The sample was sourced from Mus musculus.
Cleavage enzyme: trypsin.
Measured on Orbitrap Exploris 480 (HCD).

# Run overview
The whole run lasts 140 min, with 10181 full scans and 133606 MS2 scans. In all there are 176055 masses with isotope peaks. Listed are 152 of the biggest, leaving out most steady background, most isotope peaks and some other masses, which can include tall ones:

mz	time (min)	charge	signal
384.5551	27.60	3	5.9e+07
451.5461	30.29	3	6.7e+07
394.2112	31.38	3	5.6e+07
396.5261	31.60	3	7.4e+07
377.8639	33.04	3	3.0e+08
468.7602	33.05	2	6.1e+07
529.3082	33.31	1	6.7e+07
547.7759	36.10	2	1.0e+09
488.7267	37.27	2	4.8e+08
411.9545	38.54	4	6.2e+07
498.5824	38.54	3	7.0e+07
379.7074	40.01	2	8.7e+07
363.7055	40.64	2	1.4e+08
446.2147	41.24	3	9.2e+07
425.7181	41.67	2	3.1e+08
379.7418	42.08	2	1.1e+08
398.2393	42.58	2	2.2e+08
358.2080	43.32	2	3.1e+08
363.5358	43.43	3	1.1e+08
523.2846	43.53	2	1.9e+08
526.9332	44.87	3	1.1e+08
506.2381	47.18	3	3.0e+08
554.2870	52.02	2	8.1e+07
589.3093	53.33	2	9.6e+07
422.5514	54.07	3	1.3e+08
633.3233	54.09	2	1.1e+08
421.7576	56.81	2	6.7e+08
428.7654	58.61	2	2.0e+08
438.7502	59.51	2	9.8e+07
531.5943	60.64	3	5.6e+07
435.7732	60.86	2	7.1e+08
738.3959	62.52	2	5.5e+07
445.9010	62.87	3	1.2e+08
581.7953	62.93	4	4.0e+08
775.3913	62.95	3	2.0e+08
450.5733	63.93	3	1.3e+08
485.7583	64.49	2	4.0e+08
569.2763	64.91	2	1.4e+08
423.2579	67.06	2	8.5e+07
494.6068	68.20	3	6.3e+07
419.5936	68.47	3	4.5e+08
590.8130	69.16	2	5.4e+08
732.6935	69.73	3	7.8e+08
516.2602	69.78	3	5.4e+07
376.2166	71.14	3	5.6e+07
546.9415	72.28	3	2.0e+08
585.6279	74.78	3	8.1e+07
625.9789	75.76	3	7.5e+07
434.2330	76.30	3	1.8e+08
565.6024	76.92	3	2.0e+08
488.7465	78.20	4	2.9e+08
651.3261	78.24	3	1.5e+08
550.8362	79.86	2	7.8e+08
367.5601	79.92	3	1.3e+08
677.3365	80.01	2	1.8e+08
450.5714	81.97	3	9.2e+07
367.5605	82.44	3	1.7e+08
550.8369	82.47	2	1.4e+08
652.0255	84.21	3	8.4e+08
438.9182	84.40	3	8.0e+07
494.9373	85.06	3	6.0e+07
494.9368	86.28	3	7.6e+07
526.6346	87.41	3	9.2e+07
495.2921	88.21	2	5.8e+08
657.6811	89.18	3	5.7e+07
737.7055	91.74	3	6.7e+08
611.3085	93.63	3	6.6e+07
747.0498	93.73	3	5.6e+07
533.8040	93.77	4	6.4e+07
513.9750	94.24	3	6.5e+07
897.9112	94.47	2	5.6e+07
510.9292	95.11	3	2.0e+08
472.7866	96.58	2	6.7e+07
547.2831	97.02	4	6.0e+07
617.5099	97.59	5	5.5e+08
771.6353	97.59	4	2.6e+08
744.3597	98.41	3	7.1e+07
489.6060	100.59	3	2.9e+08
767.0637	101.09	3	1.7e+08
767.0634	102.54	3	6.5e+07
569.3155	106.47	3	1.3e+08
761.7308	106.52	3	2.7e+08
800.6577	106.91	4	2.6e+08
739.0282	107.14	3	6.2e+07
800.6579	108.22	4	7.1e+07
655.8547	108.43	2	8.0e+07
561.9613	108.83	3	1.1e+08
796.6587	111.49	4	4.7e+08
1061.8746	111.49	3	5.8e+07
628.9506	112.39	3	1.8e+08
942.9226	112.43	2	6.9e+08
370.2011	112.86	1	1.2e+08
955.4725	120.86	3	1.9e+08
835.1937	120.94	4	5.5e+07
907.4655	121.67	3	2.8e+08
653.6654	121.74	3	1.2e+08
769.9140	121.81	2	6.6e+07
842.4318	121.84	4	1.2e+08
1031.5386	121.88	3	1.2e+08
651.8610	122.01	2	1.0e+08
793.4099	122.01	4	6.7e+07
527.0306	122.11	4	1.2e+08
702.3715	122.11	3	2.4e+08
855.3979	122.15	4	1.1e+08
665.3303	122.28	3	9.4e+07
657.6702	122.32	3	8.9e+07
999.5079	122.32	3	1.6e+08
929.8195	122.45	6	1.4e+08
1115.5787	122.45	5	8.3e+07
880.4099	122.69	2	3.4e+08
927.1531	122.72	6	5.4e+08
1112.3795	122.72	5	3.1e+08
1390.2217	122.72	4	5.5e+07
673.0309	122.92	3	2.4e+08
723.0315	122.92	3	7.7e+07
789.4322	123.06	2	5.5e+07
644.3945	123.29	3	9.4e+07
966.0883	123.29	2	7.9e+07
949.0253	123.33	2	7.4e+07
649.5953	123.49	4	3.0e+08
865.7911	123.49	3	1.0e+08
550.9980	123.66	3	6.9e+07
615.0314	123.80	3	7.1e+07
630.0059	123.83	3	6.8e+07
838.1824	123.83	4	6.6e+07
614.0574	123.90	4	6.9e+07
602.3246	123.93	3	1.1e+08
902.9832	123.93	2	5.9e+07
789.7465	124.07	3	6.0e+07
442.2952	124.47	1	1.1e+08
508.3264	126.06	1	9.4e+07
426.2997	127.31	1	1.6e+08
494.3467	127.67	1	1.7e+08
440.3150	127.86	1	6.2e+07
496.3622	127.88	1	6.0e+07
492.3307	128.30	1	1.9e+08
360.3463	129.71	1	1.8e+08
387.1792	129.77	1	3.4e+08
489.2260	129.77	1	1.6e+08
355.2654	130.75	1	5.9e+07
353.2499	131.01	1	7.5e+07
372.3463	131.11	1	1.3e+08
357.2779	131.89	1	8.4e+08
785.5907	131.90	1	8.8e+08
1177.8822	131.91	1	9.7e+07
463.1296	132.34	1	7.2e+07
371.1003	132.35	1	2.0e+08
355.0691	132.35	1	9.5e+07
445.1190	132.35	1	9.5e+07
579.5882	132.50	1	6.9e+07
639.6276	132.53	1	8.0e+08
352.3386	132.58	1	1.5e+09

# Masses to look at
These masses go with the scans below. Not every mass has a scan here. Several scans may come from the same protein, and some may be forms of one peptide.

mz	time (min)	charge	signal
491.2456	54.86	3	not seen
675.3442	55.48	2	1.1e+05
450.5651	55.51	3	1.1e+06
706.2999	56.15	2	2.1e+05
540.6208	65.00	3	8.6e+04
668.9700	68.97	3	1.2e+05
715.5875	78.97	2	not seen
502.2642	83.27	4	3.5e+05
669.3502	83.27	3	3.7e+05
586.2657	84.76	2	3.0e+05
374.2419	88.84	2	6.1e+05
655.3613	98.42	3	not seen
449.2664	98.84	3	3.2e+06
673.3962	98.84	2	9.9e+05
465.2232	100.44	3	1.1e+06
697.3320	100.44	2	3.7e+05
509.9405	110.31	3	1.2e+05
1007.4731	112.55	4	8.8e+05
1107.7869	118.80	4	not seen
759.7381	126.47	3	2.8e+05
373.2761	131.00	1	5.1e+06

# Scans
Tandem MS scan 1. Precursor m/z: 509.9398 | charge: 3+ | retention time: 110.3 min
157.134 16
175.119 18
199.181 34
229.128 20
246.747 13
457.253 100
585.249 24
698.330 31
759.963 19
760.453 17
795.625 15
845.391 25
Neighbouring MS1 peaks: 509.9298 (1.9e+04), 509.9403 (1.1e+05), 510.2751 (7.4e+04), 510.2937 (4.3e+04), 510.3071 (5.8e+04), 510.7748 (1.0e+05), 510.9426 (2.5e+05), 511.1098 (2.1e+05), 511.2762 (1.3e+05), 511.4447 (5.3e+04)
Assignments: y1 = 175.119; y4 2+ = 229.128; y4 = 457.253; b5 = 585.249; b6 = 698.330; b7 = 845.391
Peptide: DNHFAIFIIPQGR
Conf.: strong
Not ruled out: none found

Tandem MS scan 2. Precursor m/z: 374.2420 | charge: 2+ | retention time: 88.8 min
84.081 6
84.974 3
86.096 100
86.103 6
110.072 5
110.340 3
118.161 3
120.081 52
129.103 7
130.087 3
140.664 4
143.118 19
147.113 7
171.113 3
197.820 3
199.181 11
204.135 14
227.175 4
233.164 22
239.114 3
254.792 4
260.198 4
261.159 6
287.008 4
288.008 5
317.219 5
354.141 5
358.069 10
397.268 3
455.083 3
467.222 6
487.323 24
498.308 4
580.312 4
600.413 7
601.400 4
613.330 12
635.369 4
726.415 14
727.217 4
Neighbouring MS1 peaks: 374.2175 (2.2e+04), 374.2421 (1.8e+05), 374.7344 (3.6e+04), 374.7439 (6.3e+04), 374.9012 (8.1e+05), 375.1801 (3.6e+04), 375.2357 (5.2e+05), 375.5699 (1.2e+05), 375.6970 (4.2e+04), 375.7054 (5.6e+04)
Assignments: K-NH3 immonium = 84.081; L/I immonium = 86.096; F immonium = 120.081; y1-H2O = 129.103; y1-NH3 = 130.087; LG-CO internal = 143.118; y1 = 147.113; LG internal = 171.113; LL-CO internal = 199.181; y2 = 204.135; LL internal = 227.175; a2 = 233.164; b2 = 261.159; y3 = 317.219; y5 = 487.323; y6 = 600.413
Peptide: FLLGLGK
Conf.: strong
Not ruled out: none found

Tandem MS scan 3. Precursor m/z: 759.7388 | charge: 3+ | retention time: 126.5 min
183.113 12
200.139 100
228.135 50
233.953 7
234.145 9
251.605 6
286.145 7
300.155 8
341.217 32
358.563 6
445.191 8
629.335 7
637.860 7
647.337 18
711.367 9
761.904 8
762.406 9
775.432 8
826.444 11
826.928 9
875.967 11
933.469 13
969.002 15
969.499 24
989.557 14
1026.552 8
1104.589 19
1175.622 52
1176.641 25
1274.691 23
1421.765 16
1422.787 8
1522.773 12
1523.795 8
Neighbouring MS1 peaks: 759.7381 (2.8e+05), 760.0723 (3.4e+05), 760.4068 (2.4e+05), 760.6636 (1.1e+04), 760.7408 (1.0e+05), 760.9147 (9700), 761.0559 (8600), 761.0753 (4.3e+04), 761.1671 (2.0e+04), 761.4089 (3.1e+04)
Assignments: a2 = 200.139; b2 = 228.135; y2 = 234.145; LAD internal = 300.155; b3 = 341.217; DVET internal = 445.191; y6-H2O = 629.335; y12 2+ = 637.860; y6 = 647.337; y14 2+ = 761.904; y14 2+ iso1 = 762.406; y7 = 775.432; y15 2+ = 826.444; y16 2+ = 875.967; y17 2+ = 933.469; y18 2+ = 969.002; y18 2+ iso1 = 969.499; y9 = 989.557; y10 = 1104.589; y11 = 1175.622; y12 = 1274.691; y13 = 1421.765
Peptide: NLLADVETFVADTLKGENLSK
Conf.: very strong
Not ruled out: none found

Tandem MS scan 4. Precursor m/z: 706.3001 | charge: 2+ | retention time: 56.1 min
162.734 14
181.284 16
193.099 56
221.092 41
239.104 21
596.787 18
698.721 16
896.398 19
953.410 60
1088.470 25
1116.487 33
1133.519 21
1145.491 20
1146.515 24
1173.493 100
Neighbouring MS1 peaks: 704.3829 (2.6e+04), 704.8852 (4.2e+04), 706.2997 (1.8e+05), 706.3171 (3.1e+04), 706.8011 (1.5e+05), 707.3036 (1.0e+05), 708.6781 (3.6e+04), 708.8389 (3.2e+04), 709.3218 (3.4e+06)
Assignments: y2-H2O = 221.092; y2 = 239.104; b8 = 896.398; b9 = 953.410; b10 = 1116.487; y11 = 1133.519; b11 = 1173.493
Peptide: YDSRPGGYGYGYG
Conf.: strong
Not ruled out: none found

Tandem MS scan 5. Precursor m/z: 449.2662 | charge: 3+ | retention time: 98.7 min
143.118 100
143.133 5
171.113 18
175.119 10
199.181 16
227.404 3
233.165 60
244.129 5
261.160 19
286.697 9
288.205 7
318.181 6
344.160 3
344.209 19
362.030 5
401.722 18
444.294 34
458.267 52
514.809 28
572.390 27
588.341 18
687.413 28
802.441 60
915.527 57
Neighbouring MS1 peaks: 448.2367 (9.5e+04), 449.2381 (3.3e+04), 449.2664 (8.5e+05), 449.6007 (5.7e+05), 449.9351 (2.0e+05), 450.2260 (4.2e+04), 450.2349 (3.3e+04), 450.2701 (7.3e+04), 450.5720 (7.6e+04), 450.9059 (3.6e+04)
Assignments: a2 = 143.118; b2 = 171.113; y1 = 175.119; LF-CO internal = 233.165; DK internal = 244.129; LF internal = 261.160; y5 2+ = 286.697; y2 = 288.205; b3 = 318.181; y6 2+ = 344.209; y7 2+ = 401.722; y4 = 444.294; y8 2+ = 458.267; y9 2+ = 514.809; y5 = 572.390; y10 2+ = 588.341; y6 = 687.413; y7 = 802.441; y8 = 915.527
Peptide: GLFIIDDKGVLR
Conf.: very strong
Not ruled out: none found

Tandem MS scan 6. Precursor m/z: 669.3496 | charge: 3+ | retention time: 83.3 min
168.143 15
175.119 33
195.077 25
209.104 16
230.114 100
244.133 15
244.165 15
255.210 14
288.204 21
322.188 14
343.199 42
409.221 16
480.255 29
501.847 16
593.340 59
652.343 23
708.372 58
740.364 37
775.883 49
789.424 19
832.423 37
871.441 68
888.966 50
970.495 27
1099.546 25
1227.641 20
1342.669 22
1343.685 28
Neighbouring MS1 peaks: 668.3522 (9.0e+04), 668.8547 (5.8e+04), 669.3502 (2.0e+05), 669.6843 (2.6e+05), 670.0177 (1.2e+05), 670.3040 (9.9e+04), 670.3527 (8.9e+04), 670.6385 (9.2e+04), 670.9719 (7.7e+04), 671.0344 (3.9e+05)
Assignments: y1 = 175.119; AH internal = 209.104; b2 = 230.114; IAH internal = 322.188; b3 = 343.199; y3 = 409.221; y4 = 480.255; y5 = 593.340; y6 = 708.372; y12 2+ = 740.364; y13 2+ = 775.883; y14 2+ = 832.423; y7 = 871.441; y15 2+ = 888.966; y8 = 970.495; y9 = 1099.546; y10 = 1227.641; y11 = 1342.669
Peptide: TQLIAHDKEVYDIAFSR
Conf.: very strong
Not ruled out: none found

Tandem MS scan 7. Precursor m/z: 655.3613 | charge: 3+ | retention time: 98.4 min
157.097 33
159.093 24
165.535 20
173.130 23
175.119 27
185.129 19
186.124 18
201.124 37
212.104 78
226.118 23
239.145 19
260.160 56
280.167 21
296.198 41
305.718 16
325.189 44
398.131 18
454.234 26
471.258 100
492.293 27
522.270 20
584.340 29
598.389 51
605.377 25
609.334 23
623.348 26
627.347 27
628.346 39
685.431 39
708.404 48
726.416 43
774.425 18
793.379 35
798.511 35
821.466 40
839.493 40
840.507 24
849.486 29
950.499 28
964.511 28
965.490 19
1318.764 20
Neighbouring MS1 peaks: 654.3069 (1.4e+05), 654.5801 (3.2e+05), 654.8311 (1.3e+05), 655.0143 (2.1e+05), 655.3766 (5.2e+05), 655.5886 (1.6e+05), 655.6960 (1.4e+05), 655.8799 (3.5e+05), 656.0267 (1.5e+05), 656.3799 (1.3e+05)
Assignments: b2 = 185.129; b5 = 492.293; y5 = 598.389; b6 = 605.377; y6 = 685.431; y7 = 798.511; b8 = 821.466; b9 = 950.499
Peptide: ALAHVLSEESELSPLLQK
Conf.: strong
Not ruled out: none found

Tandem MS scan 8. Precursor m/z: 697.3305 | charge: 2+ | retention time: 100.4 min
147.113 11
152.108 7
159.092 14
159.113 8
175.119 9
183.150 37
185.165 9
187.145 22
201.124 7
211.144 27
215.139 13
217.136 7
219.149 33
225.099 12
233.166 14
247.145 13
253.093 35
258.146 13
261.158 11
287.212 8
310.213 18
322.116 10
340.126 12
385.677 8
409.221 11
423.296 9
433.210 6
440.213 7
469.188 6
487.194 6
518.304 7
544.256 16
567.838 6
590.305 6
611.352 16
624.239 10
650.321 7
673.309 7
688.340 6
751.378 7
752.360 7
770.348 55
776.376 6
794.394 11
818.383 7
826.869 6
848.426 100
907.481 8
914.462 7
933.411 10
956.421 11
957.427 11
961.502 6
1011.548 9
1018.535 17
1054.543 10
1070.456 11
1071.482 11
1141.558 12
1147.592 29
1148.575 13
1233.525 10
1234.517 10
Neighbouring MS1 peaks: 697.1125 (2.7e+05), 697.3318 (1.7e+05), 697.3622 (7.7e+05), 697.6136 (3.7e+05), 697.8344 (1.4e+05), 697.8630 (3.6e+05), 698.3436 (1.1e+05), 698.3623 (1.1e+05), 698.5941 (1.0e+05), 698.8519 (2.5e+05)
Assignments: y1 = 147.113; W immonium = 159.092; a2 = 225.099; b2 = 253.093; y2-NH3 = 258.146; b3-H2O = 322.116; b3 = 340.126; b4-H2O = 469.188; b4 = 487.194; y6-H2O = 776.376; y6 = 794.394; y7 = 907.481; b8 = 933.411; y8 = 1054.543; y9 = 1141.558
Peptide: DHSFLGFEWQK
Conf.: very strong
Not ruled out: none found

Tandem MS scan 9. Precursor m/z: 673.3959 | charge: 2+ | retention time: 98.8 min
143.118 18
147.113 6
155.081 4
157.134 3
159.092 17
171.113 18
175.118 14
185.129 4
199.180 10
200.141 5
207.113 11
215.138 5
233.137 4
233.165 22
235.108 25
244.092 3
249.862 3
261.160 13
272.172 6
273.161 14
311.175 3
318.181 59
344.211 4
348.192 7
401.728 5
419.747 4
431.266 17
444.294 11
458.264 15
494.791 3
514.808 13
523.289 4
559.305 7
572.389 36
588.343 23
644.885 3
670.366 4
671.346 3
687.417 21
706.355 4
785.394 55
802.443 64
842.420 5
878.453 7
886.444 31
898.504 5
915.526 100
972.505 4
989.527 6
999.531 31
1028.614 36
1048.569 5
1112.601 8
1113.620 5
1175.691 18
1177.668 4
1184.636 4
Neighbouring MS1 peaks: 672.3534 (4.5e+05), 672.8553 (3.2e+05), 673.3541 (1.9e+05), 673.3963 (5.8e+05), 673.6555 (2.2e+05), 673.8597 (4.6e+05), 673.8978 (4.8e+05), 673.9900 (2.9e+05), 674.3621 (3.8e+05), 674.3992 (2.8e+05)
Same neutral mass as scan 5, in a different charge state and at about the same time. The peaks in common include scan 5's y6, y6 2+, y7, y7 2+, y8, y8 2+, y9 2+ and y10 2+.
Assignments: a2 = 143.118; b2 = 171.113; y1 = 175.118; LF-CO internal = 233.165; LF internal = 261.160; b3 = 318.181; y6 2+ = 344.211; y7 2+ = 401.728; b4 = 431.266; y4 = 444.294; y8 2+ = 458.264; y9 2+ = 514.808; y5 = 572.389; y10 2+ = 588.343; y11 2+ = 644.885; y6 = 687.417; y7 = 802.443; y8-NH3 = 898.504; y8 = 915.526; y9 = 1028.614
Peptide: GLFIIDDKGVLR
Conf.: very strong
Not ruled out: none found
Probable second peptide in the scan: YAILTPETWPR, 2+, precursor 673.86. Ions: b2 = 235.108; y2 = 272.172; b3 = 348.192; y6 = 785.394; y7 = 886.444; y8 = 999.531

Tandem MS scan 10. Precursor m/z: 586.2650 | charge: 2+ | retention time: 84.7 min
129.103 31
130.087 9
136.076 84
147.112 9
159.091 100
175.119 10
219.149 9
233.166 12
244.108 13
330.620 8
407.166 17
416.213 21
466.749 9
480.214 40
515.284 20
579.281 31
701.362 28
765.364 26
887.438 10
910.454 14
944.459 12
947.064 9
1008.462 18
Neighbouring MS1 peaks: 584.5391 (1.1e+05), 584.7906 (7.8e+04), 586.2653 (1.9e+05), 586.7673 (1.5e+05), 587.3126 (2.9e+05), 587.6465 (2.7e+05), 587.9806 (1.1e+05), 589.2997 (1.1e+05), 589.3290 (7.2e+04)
Assignments: y1-H2O = 129.103; y1-NH3 = 130.087; Y immonium = 136.076; y1 = 147.112; W immonium = 159.091; GW internal = 244.108; b3 = 407.166; y4-CH4SO = 416.213; y4 = 480.214; y5-CH4SO = 515.284; y5 = 579.281; y6-CH4SO = 701.362; y6 = 765.364; y7-CH4SO = 887.438; y8-CH4SO = 944.459; y8 = 1008.462
Peptide: YGWWVGEM(ox)K
Conf.: very strong
Not ruled out: none found

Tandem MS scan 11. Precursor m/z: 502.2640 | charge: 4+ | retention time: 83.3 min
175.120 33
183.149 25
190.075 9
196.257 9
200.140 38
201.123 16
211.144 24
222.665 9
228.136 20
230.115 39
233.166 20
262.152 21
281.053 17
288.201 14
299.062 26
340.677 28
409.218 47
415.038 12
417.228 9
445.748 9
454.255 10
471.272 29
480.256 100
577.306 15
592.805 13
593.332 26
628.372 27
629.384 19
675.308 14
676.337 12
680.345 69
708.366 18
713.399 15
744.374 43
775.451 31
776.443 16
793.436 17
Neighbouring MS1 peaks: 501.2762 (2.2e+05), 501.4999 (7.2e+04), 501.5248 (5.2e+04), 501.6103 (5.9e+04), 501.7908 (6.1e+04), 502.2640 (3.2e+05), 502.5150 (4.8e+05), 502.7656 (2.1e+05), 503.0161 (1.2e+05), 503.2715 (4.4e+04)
The same neutral mass as scan 6, at another charge and at about the same time. Shared peaks include that scan's b2, y1, y3, y4, y5 and y6.
Assignments: y1 = 175.120; b2 = 230.115; y2 = 262.152; y3 = 409.218; b8-NH3 2+ = 445.748; b8 2+ = 454.255; y4 = 480.256; y5 = 593.332; y6 = 708.366
Peptide: TQLIAHDKEVYDIAFSR
Conf.: very strong
Not ruled out: none found

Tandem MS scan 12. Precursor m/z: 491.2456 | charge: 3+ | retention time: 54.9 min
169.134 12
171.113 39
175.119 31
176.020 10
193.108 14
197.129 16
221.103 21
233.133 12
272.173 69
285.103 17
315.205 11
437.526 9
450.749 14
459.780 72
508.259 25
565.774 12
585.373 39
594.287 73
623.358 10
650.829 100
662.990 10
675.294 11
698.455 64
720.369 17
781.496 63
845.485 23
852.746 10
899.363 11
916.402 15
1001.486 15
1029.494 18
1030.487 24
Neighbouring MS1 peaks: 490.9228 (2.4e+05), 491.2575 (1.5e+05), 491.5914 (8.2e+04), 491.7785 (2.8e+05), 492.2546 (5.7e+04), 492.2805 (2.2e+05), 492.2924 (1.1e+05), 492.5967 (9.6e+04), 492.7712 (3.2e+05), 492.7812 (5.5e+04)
Assignments: none made
Peptide: no peptide assigned

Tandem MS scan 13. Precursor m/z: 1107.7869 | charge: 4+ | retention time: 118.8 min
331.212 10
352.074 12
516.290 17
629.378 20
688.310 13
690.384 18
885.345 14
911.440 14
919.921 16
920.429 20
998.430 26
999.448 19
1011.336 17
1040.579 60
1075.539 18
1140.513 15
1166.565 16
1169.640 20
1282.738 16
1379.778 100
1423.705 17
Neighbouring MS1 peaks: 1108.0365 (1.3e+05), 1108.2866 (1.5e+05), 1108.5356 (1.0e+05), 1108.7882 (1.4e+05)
Assignments: y3 = 331.212; y5 = 516.290; y6 = 629.378; y13 2+ = 690.384; b15 2+ = 919.921; b15 2+ iso1 = 920.429; y10 = 1040.579; b9 = 1166.565; y11 = 1169.640; y13 = 1379.778
Peptide: SYVFYLHQQEQETQGAAAPANPEM(ox)DNLPLEPNSILGQVGR
Conf.: weak
Not ruled out: none found

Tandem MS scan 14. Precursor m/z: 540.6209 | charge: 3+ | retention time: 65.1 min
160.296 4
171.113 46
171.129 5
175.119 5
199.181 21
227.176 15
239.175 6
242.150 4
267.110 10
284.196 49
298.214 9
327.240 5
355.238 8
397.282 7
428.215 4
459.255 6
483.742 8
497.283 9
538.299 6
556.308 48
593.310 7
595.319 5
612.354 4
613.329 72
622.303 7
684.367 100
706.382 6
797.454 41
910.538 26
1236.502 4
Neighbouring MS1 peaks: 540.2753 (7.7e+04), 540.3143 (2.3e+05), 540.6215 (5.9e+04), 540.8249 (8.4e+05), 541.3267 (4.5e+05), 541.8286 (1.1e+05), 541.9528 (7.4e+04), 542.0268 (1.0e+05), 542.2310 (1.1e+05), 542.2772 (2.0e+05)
Assignments: none made
Peptide: no reliable match

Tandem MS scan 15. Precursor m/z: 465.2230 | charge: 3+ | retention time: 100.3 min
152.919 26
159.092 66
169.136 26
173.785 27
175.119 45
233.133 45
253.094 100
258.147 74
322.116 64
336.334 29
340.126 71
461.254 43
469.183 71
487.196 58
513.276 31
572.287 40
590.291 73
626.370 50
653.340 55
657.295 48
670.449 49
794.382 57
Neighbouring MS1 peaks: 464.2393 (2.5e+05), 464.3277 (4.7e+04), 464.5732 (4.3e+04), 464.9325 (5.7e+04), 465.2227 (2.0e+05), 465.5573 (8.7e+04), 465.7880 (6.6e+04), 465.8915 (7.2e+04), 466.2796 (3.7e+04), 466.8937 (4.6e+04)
The same neutral mass as scan 8, in a different charge state and at about the same time. The peaks in common include that scan's b2, b3, b4 and y6.
Assignments: W immonium = 159.092; b2 = 253.094; y2-NH3 = 258.147; b3-H2O = 322.116; b3 = 340.126; y3 = 461.254; b4-H2O = 469.183; b4 = 487.196; y4-H2O = 572.287; y4 = 590.291; b6 = 657.295; y6 = 794.382
Peptide: DHSFLGFEWQK
Conf.: very strong
Not ruled out: none found

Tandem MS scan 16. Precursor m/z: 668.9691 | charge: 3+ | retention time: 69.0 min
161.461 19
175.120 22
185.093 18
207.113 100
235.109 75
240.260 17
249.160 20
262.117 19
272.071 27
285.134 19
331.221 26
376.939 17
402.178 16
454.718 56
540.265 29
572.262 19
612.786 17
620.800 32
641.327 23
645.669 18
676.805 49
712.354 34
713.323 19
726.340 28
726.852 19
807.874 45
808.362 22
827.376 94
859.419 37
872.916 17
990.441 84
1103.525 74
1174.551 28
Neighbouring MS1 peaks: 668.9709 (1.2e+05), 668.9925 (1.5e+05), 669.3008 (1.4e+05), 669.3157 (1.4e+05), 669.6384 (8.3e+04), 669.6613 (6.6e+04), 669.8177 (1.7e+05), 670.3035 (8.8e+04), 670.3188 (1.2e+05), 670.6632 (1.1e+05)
Assignments: y1 = 175.120; b2 = 262.117; y2 = 331.221; y7 2+ = 454.718; y11 2+ = 676.805; y12 2+ = 726.340; y13 2+ = 807.874
Peptide: FNEYVEVTDSPDYDRR
Conf.: strong
Not ruled out: none found
Probable second peptide in the scan: YALYDATYETK, 2+, precursor 669.32. Ions: b2 = 235.109; y4 = 540.265; y6 = 712.354; y7 = 827.376; y8 = 990.441; y9 = 1103.525

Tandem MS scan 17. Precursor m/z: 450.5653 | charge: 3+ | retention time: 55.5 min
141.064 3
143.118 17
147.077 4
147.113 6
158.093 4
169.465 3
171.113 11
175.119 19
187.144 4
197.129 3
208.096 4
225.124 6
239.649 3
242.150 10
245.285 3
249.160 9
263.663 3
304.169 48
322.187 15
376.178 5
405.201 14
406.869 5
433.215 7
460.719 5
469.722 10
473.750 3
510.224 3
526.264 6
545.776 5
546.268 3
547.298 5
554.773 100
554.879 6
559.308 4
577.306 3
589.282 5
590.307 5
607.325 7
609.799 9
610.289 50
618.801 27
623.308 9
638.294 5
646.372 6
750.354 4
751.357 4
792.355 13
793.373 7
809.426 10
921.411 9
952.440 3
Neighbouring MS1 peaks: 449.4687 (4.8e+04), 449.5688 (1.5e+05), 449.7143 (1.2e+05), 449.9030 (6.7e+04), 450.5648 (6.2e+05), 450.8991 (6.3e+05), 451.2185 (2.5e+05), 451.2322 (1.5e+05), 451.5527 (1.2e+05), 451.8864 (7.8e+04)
Assignments: GL-CO internal = 143.118; y1-NH3 = 158.093; GL internal = 171.113; y1 = 175.119; b2-NH3 = 225.124; y3 2+ = 239.649; b2 = 242.150; y4 2+ = 304.169; y2 = 322.187; y6 2+ = 405.201; y7-H2O 2+ = 460.719; y7 2+ = 469.722; y8 2+ = 526.264; y9-H2O 2+ = 545.776; y9-NH3 2+ = 546.268; y9 2+ = 554.773; y4-NH3 = 590.307; y4 = 607.325; y10-H2O 2+ = 609.799; y10-NH3 2+ = 610.289; y10 2+ = 618.801; y6-NH3 = 792.355; y7-NH3 = 921.411
Peptide: LQGLESDERFR
Conf.: very strong
Not ruled out: none found

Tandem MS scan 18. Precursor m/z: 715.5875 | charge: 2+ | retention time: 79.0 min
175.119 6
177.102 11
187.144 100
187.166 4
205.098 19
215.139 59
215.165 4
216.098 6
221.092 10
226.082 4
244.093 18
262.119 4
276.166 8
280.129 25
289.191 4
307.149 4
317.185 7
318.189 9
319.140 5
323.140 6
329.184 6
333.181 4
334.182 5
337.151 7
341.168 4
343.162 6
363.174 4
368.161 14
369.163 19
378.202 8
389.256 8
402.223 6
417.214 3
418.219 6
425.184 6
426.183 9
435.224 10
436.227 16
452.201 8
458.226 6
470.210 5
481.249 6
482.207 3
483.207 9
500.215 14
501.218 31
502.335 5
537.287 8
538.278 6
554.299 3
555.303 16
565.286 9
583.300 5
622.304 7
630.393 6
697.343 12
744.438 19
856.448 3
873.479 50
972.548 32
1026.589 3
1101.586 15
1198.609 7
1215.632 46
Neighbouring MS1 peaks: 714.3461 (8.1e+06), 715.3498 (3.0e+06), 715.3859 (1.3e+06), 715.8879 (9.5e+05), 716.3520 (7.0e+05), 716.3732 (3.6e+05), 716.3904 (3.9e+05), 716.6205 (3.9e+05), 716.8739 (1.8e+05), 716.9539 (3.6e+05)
Assignments: none made
Peptide: unidentified

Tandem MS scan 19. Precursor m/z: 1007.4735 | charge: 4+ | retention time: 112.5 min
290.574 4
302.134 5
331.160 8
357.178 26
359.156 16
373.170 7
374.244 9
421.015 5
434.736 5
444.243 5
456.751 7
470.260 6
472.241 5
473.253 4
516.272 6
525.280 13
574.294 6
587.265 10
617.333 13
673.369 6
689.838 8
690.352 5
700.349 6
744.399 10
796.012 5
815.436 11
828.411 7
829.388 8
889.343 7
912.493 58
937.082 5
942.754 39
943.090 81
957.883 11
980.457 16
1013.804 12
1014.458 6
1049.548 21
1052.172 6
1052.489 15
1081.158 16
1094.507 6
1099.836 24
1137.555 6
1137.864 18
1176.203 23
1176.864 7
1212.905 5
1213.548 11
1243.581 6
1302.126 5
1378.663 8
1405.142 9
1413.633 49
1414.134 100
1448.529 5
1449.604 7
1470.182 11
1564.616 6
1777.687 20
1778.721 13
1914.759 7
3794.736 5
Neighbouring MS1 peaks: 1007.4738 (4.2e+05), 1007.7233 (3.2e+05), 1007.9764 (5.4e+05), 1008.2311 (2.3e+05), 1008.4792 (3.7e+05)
Assignments: SDV internal = 302.134; LQD internal = 357.178; GSDV internal = 359.156; b3 = 374.244; y9 2+ = 456.751; ILQD internal = 470.260; y10-H2O 2+ = 516.272; y10 2+ = 525.280; y5 = 574.294; b5 = 617.333; y6 = 673.369; y13 2+ = 689.838; y7 = 744.399; y8 = 815.436; y9 = 912.493; y25 3+ = 942.754; y25 3+ iso1 = 943.090; y26 3+ = 980.457; y10 = 1049.548; y30 3+ = 1099.836; y13 = 1378.663; y25 2+ = 1413.633; y25 2+ iso1 = 1414.134; y26 2+ = 1470.182
Peptide: FILQDLGSDVIPEDDEERGELYDDVDHPAAVSSPQR
Conf.: strong
Not ruled out: none found

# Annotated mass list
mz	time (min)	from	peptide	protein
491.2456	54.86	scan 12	not assigned	-
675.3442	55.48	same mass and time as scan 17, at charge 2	LQGLESDERFR	Prdx4
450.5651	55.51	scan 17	LQGLESDERFR	Prdx4
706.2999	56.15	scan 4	YDSRPGGYGYGYG	Rbm3
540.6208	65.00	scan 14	not assigned	-
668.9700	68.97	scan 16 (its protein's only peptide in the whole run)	FNEYVEVTDSPDYDRR	Phactr2 (rests on one peptide)
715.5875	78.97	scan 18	not assigned	-
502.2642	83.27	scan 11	TQLIAHDKEVYDIAFSR	Dcaf7
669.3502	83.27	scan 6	TQLIAHDKEVYDIAFSR	Dcaf7
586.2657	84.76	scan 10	YGWWVGEM(ox)K	Skap2
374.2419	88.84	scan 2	FLLGLGK	Cmtr1
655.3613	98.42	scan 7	ALAHVLSEESELSPLLQK	Scfd2
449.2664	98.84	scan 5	GLFIIDDKGVLR	Prdx4
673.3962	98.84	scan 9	GLFIIDDKGVLR	Prdx4
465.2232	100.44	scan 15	DHSFLGFEWQK	Skap2
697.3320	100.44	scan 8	DHSFLGFEWQK	Skap2
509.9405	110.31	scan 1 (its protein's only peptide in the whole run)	DNHFAIFIIPQGR	Mettl13 (rests on one peptide)
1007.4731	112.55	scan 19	FILQDLGSDVIPEDDEERGELYDDVDHPAAVSSPQR	Skap2
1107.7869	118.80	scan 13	SYVFYLHQQEQETQGAAAPANPEM(ox)DNLPLEPNSILGQVGR (uncertain)	Bak1, if the peptide is right
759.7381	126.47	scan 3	NLLADVETFVADTLKGENLSK	Skap2
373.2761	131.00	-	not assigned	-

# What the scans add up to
- Scans 3, 8, 10, 15 and 19: 4 peptides of Src kinase-associated phosphoprotein 2 (Skap2, Q3UND0). These scans cover residues 19-39, 129-139, 216-251 and 333-341 of its 358 residues.
- Scans 5, 9 and 17: 2 peptides of Peroxiredoxin-4 (Prdx4, O08807). These scans cover residues 38-48 and 204-215 of its 274 residues.